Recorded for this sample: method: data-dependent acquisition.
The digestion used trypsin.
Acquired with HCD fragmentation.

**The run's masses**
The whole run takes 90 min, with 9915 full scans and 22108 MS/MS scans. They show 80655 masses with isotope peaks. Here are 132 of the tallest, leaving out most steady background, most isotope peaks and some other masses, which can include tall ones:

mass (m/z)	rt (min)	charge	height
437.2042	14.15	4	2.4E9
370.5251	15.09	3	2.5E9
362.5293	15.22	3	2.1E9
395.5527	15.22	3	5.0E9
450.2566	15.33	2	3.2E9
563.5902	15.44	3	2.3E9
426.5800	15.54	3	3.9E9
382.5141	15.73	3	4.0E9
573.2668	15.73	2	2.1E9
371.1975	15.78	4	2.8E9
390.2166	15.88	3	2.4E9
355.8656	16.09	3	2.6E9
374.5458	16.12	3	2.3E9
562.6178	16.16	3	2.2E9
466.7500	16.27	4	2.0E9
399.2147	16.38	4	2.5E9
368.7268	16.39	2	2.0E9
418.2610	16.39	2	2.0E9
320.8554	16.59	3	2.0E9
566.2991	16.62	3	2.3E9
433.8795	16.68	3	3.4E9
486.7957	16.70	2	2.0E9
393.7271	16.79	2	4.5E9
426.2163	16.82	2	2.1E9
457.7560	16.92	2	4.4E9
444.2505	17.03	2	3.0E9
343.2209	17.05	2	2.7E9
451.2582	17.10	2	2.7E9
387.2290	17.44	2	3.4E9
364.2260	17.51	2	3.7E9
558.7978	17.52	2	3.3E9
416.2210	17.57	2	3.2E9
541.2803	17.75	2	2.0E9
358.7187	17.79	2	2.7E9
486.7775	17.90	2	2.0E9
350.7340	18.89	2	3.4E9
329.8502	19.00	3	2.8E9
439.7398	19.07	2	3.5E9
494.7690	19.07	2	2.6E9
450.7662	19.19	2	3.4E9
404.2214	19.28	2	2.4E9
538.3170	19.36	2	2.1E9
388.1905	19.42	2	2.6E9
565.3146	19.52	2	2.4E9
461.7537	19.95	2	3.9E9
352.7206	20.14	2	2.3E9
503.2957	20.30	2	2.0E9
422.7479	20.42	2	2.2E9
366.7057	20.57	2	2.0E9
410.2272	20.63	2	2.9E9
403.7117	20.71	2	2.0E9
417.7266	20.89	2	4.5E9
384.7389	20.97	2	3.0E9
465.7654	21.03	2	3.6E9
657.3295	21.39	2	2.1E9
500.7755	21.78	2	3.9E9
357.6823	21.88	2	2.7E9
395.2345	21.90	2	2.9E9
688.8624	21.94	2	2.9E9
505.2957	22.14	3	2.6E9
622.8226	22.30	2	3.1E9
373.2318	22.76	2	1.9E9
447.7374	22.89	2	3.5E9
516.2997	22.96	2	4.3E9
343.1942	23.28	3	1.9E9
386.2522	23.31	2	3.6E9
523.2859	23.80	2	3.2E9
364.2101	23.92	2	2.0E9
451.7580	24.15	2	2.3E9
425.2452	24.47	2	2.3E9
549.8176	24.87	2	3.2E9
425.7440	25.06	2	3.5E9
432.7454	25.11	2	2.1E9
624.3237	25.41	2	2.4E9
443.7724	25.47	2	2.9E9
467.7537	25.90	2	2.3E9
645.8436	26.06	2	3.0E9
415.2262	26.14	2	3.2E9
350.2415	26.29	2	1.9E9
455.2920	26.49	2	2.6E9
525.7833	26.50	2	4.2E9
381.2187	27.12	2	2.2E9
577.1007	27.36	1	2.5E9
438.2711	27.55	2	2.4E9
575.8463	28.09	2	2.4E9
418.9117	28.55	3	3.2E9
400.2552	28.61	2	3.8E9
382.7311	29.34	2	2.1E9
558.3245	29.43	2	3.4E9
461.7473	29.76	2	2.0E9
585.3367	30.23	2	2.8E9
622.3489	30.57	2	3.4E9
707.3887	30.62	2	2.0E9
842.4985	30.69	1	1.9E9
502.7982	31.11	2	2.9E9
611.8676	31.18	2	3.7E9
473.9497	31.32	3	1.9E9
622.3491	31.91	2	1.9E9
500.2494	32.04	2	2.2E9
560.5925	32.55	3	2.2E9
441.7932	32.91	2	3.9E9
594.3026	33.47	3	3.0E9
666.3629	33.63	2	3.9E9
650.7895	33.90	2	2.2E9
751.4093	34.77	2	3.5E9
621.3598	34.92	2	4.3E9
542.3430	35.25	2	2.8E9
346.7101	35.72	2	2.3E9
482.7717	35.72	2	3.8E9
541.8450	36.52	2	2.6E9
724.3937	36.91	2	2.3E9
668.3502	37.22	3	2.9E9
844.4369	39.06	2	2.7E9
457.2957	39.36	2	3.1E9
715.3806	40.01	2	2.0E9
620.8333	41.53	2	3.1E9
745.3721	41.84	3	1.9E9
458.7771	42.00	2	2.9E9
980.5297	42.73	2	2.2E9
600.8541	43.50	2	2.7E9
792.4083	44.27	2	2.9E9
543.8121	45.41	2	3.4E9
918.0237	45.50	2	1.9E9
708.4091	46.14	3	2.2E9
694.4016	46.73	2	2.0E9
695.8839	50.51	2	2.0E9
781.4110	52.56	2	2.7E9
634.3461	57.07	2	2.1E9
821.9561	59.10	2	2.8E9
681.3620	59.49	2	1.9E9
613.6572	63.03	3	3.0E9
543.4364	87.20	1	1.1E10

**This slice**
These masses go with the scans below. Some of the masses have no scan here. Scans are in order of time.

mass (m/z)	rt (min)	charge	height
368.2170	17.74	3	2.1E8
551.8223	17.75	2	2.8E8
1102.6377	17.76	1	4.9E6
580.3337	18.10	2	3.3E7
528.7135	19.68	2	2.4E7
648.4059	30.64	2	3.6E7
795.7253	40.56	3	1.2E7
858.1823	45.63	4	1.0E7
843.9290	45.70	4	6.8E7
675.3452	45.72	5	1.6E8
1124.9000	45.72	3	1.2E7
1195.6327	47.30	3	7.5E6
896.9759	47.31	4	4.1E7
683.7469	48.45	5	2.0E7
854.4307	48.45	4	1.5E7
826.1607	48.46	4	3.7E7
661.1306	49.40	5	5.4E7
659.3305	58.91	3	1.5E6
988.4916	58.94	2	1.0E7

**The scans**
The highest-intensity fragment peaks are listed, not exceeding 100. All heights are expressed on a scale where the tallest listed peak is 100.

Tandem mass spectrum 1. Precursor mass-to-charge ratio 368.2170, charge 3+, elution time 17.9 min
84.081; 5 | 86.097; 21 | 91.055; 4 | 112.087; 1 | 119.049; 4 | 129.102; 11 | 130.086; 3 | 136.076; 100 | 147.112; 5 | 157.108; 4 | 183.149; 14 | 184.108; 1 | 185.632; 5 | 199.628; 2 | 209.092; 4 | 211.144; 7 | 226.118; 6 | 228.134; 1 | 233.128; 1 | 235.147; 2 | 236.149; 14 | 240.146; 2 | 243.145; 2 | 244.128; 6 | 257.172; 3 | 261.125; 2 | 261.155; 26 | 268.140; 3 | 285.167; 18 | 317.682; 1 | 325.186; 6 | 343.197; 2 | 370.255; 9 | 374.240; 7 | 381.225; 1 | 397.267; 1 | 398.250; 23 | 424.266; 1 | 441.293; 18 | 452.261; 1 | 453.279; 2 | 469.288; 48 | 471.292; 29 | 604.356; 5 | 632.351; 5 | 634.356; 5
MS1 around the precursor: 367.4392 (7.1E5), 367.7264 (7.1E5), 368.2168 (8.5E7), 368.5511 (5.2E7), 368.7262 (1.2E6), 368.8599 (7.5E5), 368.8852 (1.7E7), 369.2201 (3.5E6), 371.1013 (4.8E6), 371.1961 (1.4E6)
Fragment assignments: 147.112 [y1], 261.155 [y2], 374.240 [y3], 471.292 [y4], 236.149 [y4^2+], 634.356 [y5], 317.682 [y5^2+], 285.167 [b2], 398.250 [b3], 199.628 [b3^2+], 469.288 [b4], 235.147 [b4^2+], 632.351 [b5], 129.102 [y1-18], 130.086 [y1-17], 243.145 [y2-18], 244.128 [y2-17], 453.279 [y4-18], 268.140 [b2-17], 381.225 [b3-17], 452.261 [b4-17], 257.172 [a2], 370.255 [a3], 441.293 [a4], 604.356 [a5], 183.149 [internal PI-28], 211.144 [internal PI], 228.134 [internal IN], 233.128 [internal YP-28], 261.125 [internal YP], 325.186 [internal PIN], 84.081 [imm(K-17)], 86.097 [imm(L/I)], 112.087 [imm(R-17)], 136.076 [imm(Y)]
Assignment: RQLAYPINK
Assignment confidence: near certain

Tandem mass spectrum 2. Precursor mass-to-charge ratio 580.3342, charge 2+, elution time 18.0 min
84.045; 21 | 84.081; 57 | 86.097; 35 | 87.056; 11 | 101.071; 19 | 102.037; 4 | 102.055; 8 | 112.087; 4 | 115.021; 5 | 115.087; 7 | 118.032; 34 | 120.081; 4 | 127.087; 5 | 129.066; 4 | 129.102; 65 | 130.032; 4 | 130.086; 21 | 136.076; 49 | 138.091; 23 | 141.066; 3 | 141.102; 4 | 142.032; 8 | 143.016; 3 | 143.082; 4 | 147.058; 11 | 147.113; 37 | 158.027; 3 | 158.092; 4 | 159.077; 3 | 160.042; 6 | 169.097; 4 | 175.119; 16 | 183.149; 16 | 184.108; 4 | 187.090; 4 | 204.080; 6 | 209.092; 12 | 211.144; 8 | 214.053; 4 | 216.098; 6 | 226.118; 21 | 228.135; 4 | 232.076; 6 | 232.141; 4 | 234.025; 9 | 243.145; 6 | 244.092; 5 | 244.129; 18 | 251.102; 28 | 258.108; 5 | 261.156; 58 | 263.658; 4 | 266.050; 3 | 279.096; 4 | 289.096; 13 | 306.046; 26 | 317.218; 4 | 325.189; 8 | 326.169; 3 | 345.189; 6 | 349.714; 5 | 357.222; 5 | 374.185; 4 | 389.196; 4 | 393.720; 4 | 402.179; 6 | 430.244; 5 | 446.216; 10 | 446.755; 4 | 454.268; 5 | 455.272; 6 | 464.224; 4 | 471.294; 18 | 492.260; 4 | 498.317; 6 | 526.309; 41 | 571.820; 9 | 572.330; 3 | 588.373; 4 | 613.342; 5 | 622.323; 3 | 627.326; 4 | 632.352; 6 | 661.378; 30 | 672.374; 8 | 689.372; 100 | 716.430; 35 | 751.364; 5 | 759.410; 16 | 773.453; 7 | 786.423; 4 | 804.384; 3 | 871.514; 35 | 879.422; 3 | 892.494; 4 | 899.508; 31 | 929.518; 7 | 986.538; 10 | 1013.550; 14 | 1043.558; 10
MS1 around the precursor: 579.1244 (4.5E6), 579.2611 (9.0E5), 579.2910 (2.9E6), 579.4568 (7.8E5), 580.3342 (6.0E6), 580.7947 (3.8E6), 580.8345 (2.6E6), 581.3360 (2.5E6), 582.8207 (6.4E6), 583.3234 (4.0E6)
Fragment assignments: 147.113 [y1], 261.156 [y2], 471.294 [y4], 455.272 [b3], 526.309 [b4], 263.658 [b4^2+], 689.372 [b5], 345.189 [b5^2+], 786.423 [b6], 393.720 [b6^2+], 899.508 [b7], 1013.550 [b8], 129.102 [y1-18], 130.086 [y1-17], 243.145 [y2-18], 244.129 [y2-17], 454.268 [y4-17], 498.317 [a4], 661.378 [a5], 871.514 [a7], 571.820 [precursor-17^2+], 325.189 [internal PIN], 84.045 [imm(Q-17)], 84.081 [imm(K-17)], 86.097 [imm(L/I)], 87.056 [imm(N)], 101.071 [imm(Q)], 112.087 [imm(R-17)], 136.076 [imm(Y)]
Assignment: (cam)-RQLAYPINK
Assignment confidence: toss-up

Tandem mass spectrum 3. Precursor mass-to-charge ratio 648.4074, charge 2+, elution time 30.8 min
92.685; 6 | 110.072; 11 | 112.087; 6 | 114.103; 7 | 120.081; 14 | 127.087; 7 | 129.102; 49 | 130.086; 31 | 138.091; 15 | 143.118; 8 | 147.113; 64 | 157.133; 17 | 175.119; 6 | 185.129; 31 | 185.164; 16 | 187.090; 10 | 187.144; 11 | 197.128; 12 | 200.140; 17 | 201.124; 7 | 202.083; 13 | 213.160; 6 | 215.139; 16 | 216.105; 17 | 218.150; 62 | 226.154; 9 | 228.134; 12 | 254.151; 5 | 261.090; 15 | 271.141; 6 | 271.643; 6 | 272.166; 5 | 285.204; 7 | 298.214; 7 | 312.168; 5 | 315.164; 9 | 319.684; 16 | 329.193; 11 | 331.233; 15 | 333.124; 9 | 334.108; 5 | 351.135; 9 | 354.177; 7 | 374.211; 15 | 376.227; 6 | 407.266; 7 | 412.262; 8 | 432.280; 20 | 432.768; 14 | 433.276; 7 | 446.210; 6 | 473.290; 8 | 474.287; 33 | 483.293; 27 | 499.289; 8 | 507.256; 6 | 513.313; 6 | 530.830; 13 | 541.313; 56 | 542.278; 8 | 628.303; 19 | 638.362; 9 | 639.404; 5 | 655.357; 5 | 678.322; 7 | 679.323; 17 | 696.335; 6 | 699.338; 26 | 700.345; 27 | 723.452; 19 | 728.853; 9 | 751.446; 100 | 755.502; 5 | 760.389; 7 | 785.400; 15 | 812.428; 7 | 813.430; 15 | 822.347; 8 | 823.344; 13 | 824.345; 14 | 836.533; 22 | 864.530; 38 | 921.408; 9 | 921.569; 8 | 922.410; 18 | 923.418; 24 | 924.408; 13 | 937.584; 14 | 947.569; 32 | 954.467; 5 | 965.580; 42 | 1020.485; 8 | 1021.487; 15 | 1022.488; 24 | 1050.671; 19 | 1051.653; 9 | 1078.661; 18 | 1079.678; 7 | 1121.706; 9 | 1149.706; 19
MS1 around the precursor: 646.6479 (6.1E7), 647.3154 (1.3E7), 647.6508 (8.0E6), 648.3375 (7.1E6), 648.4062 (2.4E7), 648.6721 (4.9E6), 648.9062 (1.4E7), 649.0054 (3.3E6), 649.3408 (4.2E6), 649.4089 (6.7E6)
Fragment assignments: 147.113 [y1], 218.150 [y2], 331.233 [y3], 432.280 [y4], 755.502 [y7], 412.262 [b3], 541.313 [b4], 638.362 [b5], 319.684 [b5^2+], 751.446 [b6], 376.227 [b6^2+], 864.530 [b7], 432.768 [b7^2+], 965.580 [b8], 483.293 [b8^2+], 1078.661 [b9], 1149.706 [b10], 129.102 [y1-18], 130.086 [y1-17], 200.140 [y2-18], 201.124 [y2-17], 947.569 [b8-18], 474.287 [b8-18^2+], 530.830 [b9-18^2+], 285.204 [a2], 513.313 [a4], 723.452 [a6], 836.533 [a7], 937.584 [a8], 1050.671 [a9], 1121.706 [a10], 639.404 [precursor-18^2+], 157.133 [internal LA-28], 185.129 [internal LA], 187.144 [internal IT-28], 197.128 [internal IT-18], 215.139 [internal IT], 112.087 [imm(R-17)]
Assignment: (cam)-RVVEPLITLAK
Assignment confidence: toss-up
Not ruled out: RVVE(cam)PLITLAK [long shot]

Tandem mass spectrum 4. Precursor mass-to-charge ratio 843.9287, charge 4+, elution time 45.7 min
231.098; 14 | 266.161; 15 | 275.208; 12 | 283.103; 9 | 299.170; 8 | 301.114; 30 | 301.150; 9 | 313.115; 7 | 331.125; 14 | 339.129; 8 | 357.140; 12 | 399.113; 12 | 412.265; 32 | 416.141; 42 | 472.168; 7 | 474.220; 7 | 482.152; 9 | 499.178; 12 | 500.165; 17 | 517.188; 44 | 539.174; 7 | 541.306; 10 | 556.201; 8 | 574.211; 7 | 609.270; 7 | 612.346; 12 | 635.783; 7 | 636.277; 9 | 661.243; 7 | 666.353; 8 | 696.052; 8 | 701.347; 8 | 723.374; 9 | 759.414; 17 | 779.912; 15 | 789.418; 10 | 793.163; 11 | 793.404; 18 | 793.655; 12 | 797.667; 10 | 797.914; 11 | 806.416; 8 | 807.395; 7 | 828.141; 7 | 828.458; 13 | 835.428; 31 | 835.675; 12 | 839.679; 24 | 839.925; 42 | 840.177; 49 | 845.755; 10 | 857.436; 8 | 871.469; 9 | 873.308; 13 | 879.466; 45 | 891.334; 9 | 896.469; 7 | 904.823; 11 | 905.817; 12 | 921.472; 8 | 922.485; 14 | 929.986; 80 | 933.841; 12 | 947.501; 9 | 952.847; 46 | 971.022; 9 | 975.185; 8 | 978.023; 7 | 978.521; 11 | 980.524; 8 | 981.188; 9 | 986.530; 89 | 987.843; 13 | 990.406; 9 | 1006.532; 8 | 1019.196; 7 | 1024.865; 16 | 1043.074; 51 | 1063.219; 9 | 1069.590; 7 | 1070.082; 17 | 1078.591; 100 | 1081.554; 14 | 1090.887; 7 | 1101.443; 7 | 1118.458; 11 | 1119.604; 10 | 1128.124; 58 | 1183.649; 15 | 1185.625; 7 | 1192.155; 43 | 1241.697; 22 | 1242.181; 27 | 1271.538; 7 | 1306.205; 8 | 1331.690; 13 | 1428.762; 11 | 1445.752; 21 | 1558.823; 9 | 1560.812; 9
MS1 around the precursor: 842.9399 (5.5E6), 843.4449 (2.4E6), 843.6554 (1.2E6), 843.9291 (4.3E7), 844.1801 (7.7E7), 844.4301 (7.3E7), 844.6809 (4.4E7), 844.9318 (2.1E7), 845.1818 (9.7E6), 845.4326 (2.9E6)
Fragment assignments: 275.208 [y2], 412.265 [y3], 541.306 [y4], 612.346 [y5], 759.414 [y6], 896.469 [y7], 1081.554 [y9], 1331.690 [y11], 666.353 [y11^2+], 1445.752 [y12], 723.374 [y12^2+], 1558.823 [y13], 779.912 [y13^2+], 879.466 [y15^2+], 929.986 [y16^2+], 986.530 [y17^2+], 1043.074 [y18^2+], 1078.591 [y19^2+], 1128.124 [y20^2+], 1192.155 [y21^2+], 1241.697 [y22^2+], 1306.205 [y23^2+], 904.823 [y24^3+], 933.841 [y25^3+], 1428.762 [y26^2+], 952.847 [y26^3+], 1024.865 [y28^3+], 301.114 [b3], 416.141 [b4], 517.188 [b5], 574.211 [b6], 661.243 [b7], 891.334 [b9], 990.406 [b10], 1118.458 [b11], 835.428 [y14-17^2+], 921.472 [y16-17^2+], 978.023 [y17-17^2+], 1069.590 [y19-18^2+], 1070.082 [y19-17^2+], 1119.604 [y20-17^2+], 1183.649 [y21-17^2+], 283.103 [b3-18], 399.113 [b4-17], 499.178 [b5-18], 500.165 [b5-17], 556.201 [b6-18], 1101.443 [b11-17], 1271.538 [b13-17], 839.679 [precursor-17^4+], 231.098 [internal TE], 266.161 [internal HK], 299.170 [internal QVA], 301.150 [internal TAQ], 313.115 [internal NDT-18], 331.125 [internal NDT], 839.925 [precursor-17^4+ 13C], 840.177 [precursor-17^4+ 13C2], 978.521 [y17-17^2+ 13C]
Assignment: DANDTGSTEVQVALLTAQINHLQGHFAEHKK
Assignment confidence: near certain

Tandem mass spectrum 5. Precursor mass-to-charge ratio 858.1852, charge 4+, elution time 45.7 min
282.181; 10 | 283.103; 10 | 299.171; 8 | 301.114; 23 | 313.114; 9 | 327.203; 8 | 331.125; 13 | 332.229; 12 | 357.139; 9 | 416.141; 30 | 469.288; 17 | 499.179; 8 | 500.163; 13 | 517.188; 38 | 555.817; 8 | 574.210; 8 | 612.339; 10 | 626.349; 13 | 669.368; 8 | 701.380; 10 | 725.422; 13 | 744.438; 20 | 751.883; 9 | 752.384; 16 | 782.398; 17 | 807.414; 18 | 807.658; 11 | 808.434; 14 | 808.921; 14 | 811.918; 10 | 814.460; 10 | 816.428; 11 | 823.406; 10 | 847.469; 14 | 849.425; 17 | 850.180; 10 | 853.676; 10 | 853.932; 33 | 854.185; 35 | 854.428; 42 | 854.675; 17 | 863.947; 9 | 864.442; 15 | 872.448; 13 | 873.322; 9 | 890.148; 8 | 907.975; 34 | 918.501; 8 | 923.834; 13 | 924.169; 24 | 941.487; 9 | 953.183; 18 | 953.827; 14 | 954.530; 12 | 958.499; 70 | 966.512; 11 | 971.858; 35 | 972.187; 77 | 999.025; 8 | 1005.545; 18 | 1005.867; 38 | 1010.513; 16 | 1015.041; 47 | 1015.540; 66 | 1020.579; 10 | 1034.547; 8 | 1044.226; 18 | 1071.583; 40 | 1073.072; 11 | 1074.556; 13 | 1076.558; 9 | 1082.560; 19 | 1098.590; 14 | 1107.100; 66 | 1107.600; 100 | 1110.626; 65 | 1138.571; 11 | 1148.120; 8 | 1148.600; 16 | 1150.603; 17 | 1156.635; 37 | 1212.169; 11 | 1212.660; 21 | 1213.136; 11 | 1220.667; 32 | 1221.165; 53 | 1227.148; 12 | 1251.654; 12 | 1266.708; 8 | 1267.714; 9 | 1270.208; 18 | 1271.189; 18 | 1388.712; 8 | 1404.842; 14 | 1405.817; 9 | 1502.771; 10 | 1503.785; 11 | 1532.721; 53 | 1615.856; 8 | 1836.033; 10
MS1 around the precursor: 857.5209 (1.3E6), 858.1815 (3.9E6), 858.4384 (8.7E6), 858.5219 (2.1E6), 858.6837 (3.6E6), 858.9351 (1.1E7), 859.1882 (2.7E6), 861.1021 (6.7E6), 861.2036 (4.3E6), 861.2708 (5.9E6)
Against scan 4, this peptide measures about 57.03 Da heavier. Recurring here: scan 4's b3, b4, b5 and b6. Shifted by that mass: that scan's y2 to 332.229, y3 to 469.288, y5 to 669.368, y6 to 816.428, y9 to 1138.571.
Fragment assignments: 332.229 [y2], 469.288 [y3], 669.368 [y5], 816.428 [y6], 1010.513 [y8], 1138.571 [y9], 1251.654 [y10], 1388.712 [y11], 1502.771 [y12], 751.883 [y12^2+], 1615.856 [y13], 808.434 [y13^2+], 872.448 [y14^2+], 907.975 [y15^2+], 958.499 [y16^2+], 1015.041 [y17^2+], 1071.583 [y18^2+], 1107.100 [y19^2+], 1156.635 [y20^2+], 1220.667 [y21^2+], 1270.208 [y22^2+], 890.148 [y23^3+], 923.834 [y24^3+], 971.858 [y26^3+], 301.114 [b3], 416.141 [b4], 517.188 [b5], 574.210 [b6], 863.947 [y14-17^2+], 1098.590 [y19-17^2+], 1148.120 [y20-17^2+], 283.103 [b3-18], 499.179 [b5-18], 500.163 [b5-17], 873.322 [b9-18], 853.676 [precursor-18^4+], 853.932 [precursor-17^4+], 299.171 [internal QVA], 313.114 [internal NDT-18], 327.203 [internal VQV], 331.125 [internal NDT], 752.384 [y12^2+ 13C], 854.185 [precursor-17^4+ 13C], 854.428 [precursor-17^4+ 13C2], 854.675 [precursor-17^4+ 13C3], 864.442 [y14-17^2+ 13C], 924.169 [y24^3+ 13C], 972.187 [y26^3+ 13C], 1015.540 [y17^2+ 13C], 1107.600 [y19^2+ 13C], 1221.165 [y21^2+ 13C], 1503.785 [y12 13C]
Assignment: DANDTGSTEVQVALLTAQINHLQGHFAEHK(cam)K
Assignment confidence: toss-up
Not ruled out: DANDTGSTEVQVALLTAQINHLQGHFAEH(cam)KK [long shot]

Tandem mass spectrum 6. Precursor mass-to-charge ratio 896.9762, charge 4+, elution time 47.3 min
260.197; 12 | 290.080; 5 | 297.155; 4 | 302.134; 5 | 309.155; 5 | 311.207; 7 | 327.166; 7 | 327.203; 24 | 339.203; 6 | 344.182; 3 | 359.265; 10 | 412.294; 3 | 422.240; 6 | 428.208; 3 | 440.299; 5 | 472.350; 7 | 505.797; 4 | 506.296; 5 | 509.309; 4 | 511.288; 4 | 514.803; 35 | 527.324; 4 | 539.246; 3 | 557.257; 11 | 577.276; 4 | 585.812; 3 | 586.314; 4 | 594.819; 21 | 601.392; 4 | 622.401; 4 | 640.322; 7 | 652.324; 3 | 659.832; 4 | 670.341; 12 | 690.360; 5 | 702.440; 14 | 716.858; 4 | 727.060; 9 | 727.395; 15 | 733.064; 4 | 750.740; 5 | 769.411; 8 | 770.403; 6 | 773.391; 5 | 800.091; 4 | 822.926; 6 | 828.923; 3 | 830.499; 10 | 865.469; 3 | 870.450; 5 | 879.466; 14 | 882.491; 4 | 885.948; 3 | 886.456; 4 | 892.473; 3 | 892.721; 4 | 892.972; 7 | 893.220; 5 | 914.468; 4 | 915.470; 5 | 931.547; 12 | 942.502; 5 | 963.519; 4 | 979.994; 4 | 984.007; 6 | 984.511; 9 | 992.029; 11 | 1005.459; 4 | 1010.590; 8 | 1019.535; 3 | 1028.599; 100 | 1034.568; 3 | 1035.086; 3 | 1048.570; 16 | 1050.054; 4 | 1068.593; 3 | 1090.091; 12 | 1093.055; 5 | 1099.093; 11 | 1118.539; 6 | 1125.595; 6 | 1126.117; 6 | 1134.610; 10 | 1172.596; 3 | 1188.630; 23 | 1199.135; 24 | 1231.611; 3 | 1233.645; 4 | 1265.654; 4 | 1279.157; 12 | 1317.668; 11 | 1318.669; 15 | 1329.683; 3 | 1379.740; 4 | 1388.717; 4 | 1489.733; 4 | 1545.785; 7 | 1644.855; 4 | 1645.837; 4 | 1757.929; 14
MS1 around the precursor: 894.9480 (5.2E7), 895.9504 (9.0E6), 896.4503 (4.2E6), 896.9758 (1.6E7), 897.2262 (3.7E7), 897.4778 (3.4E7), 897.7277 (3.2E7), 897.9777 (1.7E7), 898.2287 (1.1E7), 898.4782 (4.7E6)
Fragment assignments: 260.197 [y2], 359.265 [y3], 472.350 [y4], 601.392 [y5], 702.440 [y6], 830.499 [y7], 931.547 [y8], 1028.599 [y9], 514.803 [y9^2+], 1188.630 [y10], 594.819 [y10^2+], 1317.668 [y11], 1388.717 [y12], 914.468 [y17^2+], 327.203 [b3], 527.324 [b5], 1068.593 [b10], 1379.740 [b13], 1644.855 [b15], 822.926 [b15^2+], 1757.929 [b16], 879.466 [b16^2+], 963.519 [b18^2+], 992.029 [b19^2+], 1048.570 [b20^2+], 1099.093 [b21^2+], 733.064 [b21^3+], 1134.610 [b22^2+], 1199.135 [b23^2+], 1279.157 [b24^2+], 1010.590 [y9-18], 505.797 [y9-18^2+], 506.296 [y9-17^2+], 585.812 [y10-18^2+], 586.314 [y10-17^2+], 509.309 [b5-18], 622.401 [b6-18], 1090.091 [b21-18^2+], 1125.595 [b22-18^2+], 1318.669 [b25-18^2+], 892.473 [precursor-18^4+], 892.721 [precursor-17^4+], 290.080 [internal EC(cam)], 302.134 [internal TAE], 309.155 [internal PTQ-18], 327.166 [internal PTQ], 339.203 [internal QLP], 344.182 [internal TEI], 511.288 [internal PAGITA], 557.257 [internal PTQTE], 577.276 [internal PVDHQ], 670.341 [internal PTQTEI], 690.360 [internal PVDHQL], 892.972 [precursor-17^4+ 13C], 893.220 [precursor-17^4+ 13C2]
Assignment: VINLSLGFSHPVDHQLPAGITAEC(cam)PTQTEIVLK
Assignment confidence: near certain

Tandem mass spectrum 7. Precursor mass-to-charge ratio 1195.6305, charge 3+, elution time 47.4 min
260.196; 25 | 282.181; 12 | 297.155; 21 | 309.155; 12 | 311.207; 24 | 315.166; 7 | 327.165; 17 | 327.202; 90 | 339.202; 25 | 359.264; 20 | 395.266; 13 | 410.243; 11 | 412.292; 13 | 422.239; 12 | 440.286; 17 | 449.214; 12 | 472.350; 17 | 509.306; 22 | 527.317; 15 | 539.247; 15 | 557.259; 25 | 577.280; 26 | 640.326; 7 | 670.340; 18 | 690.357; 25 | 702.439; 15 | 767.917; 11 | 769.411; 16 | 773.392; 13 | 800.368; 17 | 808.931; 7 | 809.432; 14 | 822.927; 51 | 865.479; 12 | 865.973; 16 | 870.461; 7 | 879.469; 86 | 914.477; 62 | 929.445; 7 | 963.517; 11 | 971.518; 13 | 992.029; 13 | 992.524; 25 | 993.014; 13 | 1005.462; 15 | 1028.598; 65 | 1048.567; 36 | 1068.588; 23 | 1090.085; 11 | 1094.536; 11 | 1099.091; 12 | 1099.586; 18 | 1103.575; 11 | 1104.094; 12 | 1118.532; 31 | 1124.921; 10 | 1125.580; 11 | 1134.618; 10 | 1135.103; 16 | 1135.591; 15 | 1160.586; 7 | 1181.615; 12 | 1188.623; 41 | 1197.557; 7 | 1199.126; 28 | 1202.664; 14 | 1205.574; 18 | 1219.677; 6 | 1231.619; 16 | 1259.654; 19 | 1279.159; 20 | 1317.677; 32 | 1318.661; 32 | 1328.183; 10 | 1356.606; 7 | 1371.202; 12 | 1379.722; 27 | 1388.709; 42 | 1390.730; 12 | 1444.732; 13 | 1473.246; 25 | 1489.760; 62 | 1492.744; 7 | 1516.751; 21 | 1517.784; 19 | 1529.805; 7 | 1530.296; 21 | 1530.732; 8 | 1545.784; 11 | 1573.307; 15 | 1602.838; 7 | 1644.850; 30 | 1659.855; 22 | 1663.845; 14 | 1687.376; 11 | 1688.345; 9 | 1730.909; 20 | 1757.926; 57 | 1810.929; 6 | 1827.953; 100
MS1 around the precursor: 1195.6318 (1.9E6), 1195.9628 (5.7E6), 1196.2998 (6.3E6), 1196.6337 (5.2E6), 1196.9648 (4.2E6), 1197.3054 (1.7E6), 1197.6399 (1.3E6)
Same neutral mass as scan 6, at another charge and at about the same time. Shared peaks include that scan's y3, y4, y6, y9, y10, y11, y12 and y17^2+.
Fragment assignments: 260.196 [y2], 359.264 [y3], 472.350 [y4], 702.439 [y6], 1028.598 [y9], 1188.623 [y10], 1317.677 [y11], 1388.709 [y12], 1489.760 [y13], 1602.838 [y14], 1659.855 [y15], 1730.909 [y16], 1827.953 [y17], 914.477 [y17^2+], 1103.575 [y20^2+], 1371.202 [y25^2+], 1444.732 [y26^2+], 1473.246 [y27^2+], 1529.805 [y28^2+], 1573.307 [y29^2+], 327.202 [b3], 440.286 [b4], 527.317 [b5], 1068.588 [b10], 1379.722 [b13], 690.357 [b13^2+], 1644.850 [b15], 822.927 [b15^2+], 1757.926 [b16], 879.469 [b16^2+], 963.517 [b18^2+], 992.029 [b19^2+], 1048.567 [b20^2+], 1099.091 [b21^2+], 1134.618 [b22^2+], 1199.126 [b23^2+], 1279.159 [b24^2+], 1492.744 [b28^2+], 1810.929 [y17-17], 509.306 [b5-18], 870.461 [b16-18^2+], 1090.085 [b21-18^2+], 1318.661 [b25-18^2+], 412.292 [a4], 282.181 [internal LPA], 297.155 [internal NLS-18], 309.155 [internal PTQ-18], 315.166 [internal NLS], 327.165 [internal PTQ], 339.202 [internal QLP], 449.214 [internal HPVD], 557.259 [internal PTQTE], 670.340 [internal PTQTEI], 992.524 [b19^2+ 13C], 1099.586 [b21^2+ 13C], 1530.296 [y28^2+ 13C]
Assignment: VINLSLGFSHPVDHQLPAGITAEC(cam)PTQTEIVLK
Assignment confidence: near certain

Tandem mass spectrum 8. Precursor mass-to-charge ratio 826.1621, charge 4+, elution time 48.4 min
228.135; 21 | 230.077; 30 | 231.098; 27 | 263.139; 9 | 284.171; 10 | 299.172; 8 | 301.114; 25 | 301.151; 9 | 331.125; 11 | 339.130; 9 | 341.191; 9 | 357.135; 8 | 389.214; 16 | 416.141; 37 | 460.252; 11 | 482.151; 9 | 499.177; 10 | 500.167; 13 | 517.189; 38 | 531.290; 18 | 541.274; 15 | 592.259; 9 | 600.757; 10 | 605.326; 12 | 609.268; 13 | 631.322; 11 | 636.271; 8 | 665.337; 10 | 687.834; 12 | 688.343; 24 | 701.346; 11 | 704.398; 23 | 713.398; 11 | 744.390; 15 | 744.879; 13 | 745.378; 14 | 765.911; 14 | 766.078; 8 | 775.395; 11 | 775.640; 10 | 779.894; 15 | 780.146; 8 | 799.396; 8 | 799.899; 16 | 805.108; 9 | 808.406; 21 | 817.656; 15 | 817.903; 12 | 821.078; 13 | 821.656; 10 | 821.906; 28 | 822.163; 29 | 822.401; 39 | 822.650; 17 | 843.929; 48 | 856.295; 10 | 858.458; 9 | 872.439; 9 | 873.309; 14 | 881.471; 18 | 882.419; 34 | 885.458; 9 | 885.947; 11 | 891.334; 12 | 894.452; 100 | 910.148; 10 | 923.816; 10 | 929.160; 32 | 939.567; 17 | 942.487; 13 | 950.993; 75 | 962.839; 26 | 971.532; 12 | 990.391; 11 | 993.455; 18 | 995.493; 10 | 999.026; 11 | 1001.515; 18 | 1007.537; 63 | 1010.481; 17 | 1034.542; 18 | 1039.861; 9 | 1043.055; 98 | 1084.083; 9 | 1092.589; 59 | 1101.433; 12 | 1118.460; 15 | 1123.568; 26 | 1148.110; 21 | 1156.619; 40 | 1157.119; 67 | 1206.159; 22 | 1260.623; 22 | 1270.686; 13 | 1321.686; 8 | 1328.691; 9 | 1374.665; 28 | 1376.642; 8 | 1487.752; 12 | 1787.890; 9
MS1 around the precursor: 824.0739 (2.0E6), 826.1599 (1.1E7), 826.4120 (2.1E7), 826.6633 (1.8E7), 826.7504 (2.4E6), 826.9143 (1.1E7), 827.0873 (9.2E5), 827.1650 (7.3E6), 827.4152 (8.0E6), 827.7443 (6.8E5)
Fragment assignments: 341.191 [y2], 541.274 [y4], 688.343 [y5], 882.419 [y7], 1010.481 [y8], 1123.568 [y9], 1260.623 [y10], 1374.665 [y11], 687.834 [y11^2+], 1487.752 [y12], 808.406 [y13^2+], 843.929 [y14^2+], 1787.890 [y15], 894.452 [y15^2+], 950.993 [y16^2+], 1007.537 [y17^2+], 1043.055 [y18^2+], 1092.589 [y19^2+], 1156.619 [y20^2+], 1206.159 [y21^2+], 1270.686 [y22^2+], 910.148 [y24^3+], 929.160 [y25^3+], 962.839 [y26^3+], 301.114 [b3], 416.141 [b4], 517.189 [b5], 891.334 [b9], 1118.460 [b11], 993.455 [y8-17], 799.396 [y13-18^2+], 799.899 [y13-17^2+], 885.947 [y15-17^2+], 942.487 [y16-17^2+], 999.026 [y17-17^2+], 1034.542 [y18-17^2+], 1084.083 [y19-17^2+], 1148.110 [y20-17^2+], 499.177 [b5-18], 500.167 [b5-17], 1101.433 [b11-17], 821.656 [precursor-18^4+], 821.906 [precursor-17^4+], 228.135 [internal VQ], 230.077 [internal ND], 231.098 [internal TE], 299.172 [internal QVA], 301.151 [internal TAQ], 331.125 [internal NDT], 822.163 [precursor-17^4+ 13C], 1157.119 [y20^2+ 13C]
Assignment: DANDTGSTEVQVALLTAQINHLQGHFAEH(cam)K
Assignment confidence: toss-up
Not ruled out: DANDTGSTEVQVALLTAQINHLQGHFAE(cam)HK [long shot]

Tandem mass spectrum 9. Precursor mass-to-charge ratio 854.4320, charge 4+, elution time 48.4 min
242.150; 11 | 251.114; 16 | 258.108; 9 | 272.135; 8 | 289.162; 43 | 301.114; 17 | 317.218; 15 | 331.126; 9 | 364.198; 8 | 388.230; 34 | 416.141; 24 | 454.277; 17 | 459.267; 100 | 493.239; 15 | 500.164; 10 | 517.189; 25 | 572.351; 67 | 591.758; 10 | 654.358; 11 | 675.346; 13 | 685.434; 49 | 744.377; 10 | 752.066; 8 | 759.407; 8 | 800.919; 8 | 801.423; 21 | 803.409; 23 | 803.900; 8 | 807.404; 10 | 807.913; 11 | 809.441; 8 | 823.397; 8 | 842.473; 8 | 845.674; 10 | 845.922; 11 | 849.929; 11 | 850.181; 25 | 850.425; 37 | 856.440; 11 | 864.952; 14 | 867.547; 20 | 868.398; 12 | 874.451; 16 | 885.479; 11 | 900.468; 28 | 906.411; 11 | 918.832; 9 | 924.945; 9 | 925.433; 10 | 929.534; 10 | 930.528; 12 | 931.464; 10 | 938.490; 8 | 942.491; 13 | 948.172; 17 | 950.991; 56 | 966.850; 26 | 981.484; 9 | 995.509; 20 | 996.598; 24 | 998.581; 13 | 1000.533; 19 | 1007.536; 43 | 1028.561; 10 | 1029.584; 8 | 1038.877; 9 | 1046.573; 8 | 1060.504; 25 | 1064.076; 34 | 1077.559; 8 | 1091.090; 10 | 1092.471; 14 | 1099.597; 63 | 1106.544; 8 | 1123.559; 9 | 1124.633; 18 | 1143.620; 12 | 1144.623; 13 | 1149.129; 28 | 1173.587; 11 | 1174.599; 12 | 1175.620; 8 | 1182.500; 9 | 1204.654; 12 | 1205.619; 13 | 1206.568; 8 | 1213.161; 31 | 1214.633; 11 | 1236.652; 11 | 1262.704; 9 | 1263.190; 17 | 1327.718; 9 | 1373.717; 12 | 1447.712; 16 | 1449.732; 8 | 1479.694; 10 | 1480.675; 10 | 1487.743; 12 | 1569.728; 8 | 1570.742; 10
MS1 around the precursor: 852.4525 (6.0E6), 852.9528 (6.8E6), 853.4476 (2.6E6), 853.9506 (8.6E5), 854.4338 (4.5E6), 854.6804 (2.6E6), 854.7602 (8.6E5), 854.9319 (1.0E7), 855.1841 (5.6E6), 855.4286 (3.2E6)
Against scan 4, this peptide measures about 42.01 Da heavier. The peaks in common include scan 4's b3, b4 and b5. Moved by the same mass: scan 4's y2 to 317.218, y3 to 454.277, y5 to 654.358, y6 to 801.423, y7 to 938.490.
Fragment assignments: 317.218 [y2], 454.277 [y3], 654.358 [y5], 801.423 [y6], 938.490 [y7], 995.509 [y8], 1123.559 [y9], 1236.652 [y10], 1373.717 [y11], 1487.743 [y12], 744.377 [y12^2+], 800.919 [y13^2+], 864.952 [y14^2+], 900.468 [y15^2+], 950.991 [y16^2+], 1007.536 [y17^2+], 1064.076 [y18^2+], 1099.597 [y19^2+], 1149.129 [y20^2+], 1213.161 [y21^2+], 1262.704 [y22^2+], 918.832 [y24^3+], 966.850 [y26^3+], 1000.533 [y27^3+], 1038.877 [y28^3+], 807.913 [y29^4+], 301.114 [b3], 416.141 [b4], 517.189 [b5], 1106.544 [y9-17], 856.440 [y14-17^2+], 942.491 [y16-17^2+], 1091.090 [y19-17^2+], 1204.654 [y21-17^2+], 500.164 [b5-17], 849.929 [precursor-18^4+], 850.181 [precursor-17^4+], 242.150 [internal QI], 331.126 [internal NDT], 850.425 [precursor-17^4+ 13C]
Assignment: DANDTGSTEVQVALLTAQINHLQGHFAEHK(ac)K
Assignment confidence: very likely

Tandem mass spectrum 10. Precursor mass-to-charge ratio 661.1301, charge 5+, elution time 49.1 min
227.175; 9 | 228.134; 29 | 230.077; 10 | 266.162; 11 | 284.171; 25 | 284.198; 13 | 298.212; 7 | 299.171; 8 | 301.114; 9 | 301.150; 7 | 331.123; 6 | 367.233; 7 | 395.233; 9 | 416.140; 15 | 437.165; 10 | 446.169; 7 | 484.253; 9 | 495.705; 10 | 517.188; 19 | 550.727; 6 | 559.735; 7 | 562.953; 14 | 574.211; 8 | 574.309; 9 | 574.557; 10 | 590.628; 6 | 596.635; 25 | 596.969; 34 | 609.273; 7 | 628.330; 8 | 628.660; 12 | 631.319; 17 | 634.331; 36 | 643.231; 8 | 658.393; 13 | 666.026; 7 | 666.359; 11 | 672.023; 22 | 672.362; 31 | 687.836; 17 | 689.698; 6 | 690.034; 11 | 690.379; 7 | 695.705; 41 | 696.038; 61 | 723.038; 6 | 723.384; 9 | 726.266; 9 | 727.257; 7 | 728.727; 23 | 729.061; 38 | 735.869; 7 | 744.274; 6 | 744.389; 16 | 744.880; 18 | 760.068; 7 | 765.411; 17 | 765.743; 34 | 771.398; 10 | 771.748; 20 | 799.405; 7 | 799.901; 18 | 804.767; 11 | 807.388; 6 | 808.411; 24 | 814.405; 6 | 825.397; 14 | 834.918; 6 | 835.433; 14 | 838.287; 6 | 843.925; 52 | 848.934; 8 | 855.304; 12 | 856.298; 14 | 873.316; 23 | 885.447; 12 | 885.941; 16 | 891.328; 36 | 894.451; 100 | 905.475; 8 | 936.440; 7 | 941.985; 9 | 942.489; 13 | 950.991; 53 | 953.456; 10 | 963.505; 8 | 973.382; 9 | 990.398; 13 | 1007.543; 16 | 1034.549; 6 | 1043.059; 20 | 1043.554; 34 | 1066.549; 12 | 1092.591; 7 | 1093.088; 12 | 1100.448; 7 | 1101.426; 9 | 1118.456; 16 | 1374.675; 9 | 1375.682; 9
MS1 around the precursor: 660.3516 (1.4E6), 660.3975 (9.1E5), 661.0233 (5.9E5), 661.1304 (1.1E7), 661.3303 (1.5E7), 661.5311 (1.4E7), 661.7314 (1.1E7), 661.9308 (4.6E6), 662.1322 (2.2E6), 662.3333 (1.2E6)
Relative to scan 4, this peptide measures about 71.07 Da lighter. The peaks in common include scan 4's b3, b4, b5, b6, b9, b10 and b11. Moved by the same mass, divided by the ion's charge: that scan's y7 to 825.397, y12 to 1374.675 (y11 here), y12^2+ to 687.836 (y11^2+ here), y15^2+ to 843.925 (y14^2+ here), y16^2+ to 894.451 (y15^2+ here).
Fragment assignments: 284.171 [y2], 484.253 [y4], 631.319 [y5], 825.397 [y7], 953.456 [y8], 1066.549 [y9], 1374.675 [y11], 687.836 [y11^2+], 808.411 [y13^2+], 843.925 [y14^2+], 562.953 [y14^3+], 894.451 [y15^2+], 596.635 [y15^3+], 950.991 [y16^2+], 634.331 [y16^3+], 1007.543 [y17^2+], 672.023 [y17^3+], 1043.059 [y18^2+], 695.705 [y18^3+], 1092.591 [y19^2+], 728.727 [y19^3+], 301.114 [b3], 416.140 [b4], 517.188 [b5], 574.211 [b6], 891.328 [b9], 990.398 [b10], 1118.456 [b11], 266.162 [y2-18], 807.388 [y7-18], 936.440 [y8-17], 735.869 [y12-17^2+], 799.405 [y13-18^2+], 799.901 [y13-17^2+], 834.918 [y14-18^2+], 885.447 [y15-18^2+], 885.941 [y15-17^2+], 941.985 [y16-18^2+], 942.489 [y16-17^2+], 1034.549 [y18-17^2+], 643.231 [b7-18], 744.274 [b8-18], 873.316 [b9-18], 973.382 [b10-17], 1100.448 [b11-18], 1101.426 [b11-17], 227.175 [internal LL], 228.134 [internal VQ], 230.077 [internal ND], 284.198 [internal VAL], 298.212 [internal ALL], 299.171 [internal QVA], 301.150 [internal TAQ], 331.123 [internal NDT], 596.969 [y15^3+ 13C], 672.362 [y17^3+ 13C], 696.038 [y18^3+ 13C], 729.061 [y19^3+ 13C], 1043.554 [y18^2+ 13C], 1093.088 [y19^2+ 13C], 1375.682 [y11 13C]
Assignment: DANDTGSTEVQVALLTAQINH(cam)LQGHFAEHK
Assignment confidence: likely

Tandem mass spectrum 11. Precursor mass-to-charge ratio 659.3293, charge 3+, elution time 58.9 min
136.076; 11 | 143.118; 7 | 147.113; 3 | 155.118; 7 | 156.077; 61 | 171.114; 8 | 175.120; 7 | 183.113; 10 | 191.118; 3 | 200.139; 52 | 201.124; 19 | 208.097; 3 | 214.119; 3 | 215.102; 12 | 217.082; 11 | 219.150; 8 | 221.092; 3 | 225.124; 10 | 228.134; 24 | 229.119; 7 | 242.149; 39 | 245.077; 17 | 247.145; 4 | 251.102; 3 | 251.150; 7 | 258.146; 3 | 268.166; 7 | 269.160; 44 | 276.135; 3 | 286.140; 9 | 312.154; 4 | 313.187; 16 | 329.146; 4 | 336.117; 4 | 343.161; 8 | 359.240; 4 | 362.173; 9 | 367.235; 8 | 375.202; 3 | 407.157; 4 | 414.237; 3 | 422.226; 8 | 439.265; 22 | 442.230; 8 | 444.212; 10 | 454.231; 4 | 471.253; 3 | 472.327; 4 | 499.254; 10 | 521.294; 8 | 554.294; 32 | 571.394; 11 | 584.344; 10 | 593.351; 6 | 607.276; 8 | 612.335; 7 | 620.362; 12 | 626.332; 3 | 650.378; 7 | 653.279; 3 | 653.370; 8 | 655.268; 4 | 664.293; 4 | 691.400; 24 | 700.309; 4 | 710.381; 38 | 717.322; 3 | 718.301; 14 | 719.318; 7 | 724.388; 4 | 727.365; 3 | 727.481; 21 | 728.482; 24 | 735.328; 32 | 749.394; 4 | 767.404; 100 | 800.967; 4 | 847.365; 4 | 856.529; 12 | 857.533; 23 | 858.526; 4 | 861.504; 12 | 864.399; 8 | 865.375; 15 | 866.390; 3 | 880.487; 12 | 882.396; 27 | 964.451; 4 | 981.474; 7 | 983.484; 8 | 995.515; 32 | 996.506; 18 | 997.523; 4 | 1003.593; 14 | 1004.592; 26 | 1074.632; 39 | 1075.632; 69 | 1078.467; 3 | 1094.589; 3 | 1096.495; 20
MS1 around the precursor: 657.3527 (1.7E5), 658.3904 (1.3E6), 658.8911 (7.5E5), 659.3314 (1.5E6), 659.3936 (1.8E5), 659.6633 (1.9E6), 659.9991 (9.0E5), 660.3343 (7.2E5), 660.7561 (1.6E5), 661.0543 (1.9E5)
Fragment assignments: 156.077 [y1], 269.160 [y2], 439.265 [y4], 554.294 [y5], 710.381 [y7], 767.404 [y8], 880.487 [y9], 995.515 [y10], 1094.589 [y11], 228.134 [b2], 444.212 [b4], 607.276 [b5], 664.293 [b6], 735.328 [b7], 882.396 [b8], 981.474 [b9], 1096.495 [b10], 251.150 [y2-18], 749.394 [y8-18], 375.202 [y8-18^2+], 312.154 [b3-17], 717.322 [b7-18], 718.301 [b7-17], 865.375 [b8-17], 964.451 [b9-17], 200.139 [a2], 143.118 [internal LG-28], 171.114 [internal LG], 201.124 [internal DL-28], 214.119 [internal GGV], 215.102 [internal VD], 217.082 [internal TD], 219.150 [internal FV-28], 221.092 [internal YG], 229.119 [internal DL], 247.145 [internal FV], 276.135 [internal GAF], 286.140 [internal DLG], 329.146 [internal GGVD], 336.117 [internal DYG], 343.161 [internal DLGG], 362.173 [internal FVD], 407.157 [internal DYGA], 136.076 [imm(Y)]
Assignment: NLTDYGAFVDLGGVDGLLH
Assignment confidence: near certain

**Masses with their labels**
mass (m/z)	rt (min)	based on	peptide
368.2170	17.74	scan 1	RQLAYPINK
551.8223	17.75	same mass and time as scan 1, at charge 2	RQLAYPINK
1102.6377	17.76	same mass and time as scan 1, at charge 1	RQLAYPINK
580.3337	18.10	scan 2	(cam)-RQLAYPINK (only a guess)
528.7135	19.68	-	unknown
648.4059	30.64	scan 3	(cam)-RVVEPLITLAK (only a guess)
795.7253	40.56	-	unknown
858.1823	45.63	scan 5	DANDTGSTEVQVALLTAQINHLQGHFAEHK(cam)K (uncertain)
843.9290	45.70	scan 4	DANDTGSTEVQVALLTAQINHLQGHFAEHKK
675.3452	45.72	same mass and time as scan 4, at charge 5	DANDTGSTEVQVALLTAQINHLQGHFAEHKK
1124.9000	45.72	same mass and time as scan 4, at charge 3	DANDTGSTEVQVALLTAQINHLQGHFAEHKK
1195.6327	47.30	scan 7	VINLSLGFSHPVDHQLPAGITAEC(cam)PTQTEIVLK
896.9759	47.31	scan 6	VINLSLGFSHPVDHQLPAGITAEC(cam)PTQTEIVLK
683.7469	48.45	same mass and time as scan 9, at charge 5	DANDTGSTEVQVALLTAQINHLQGHFAEHK(ac)K
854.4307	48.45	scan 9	DANDTGSTEVQVALLTAQINHLQGHFAEHK(ac)K
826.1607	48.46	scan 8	DANDTGSTEVQVALLTAQINHLQGHFAEH(cam)K (only a guess)
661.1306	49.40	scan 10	DANDTGSTEVQVALLTAQINH(cam)LQGHFAEHK (uncertain)
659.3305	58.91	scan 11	NLTDYGAFVDLGGVDGLLH
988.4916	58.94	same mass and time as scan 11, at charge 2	NLTDYGAFVDLGGVDGLLH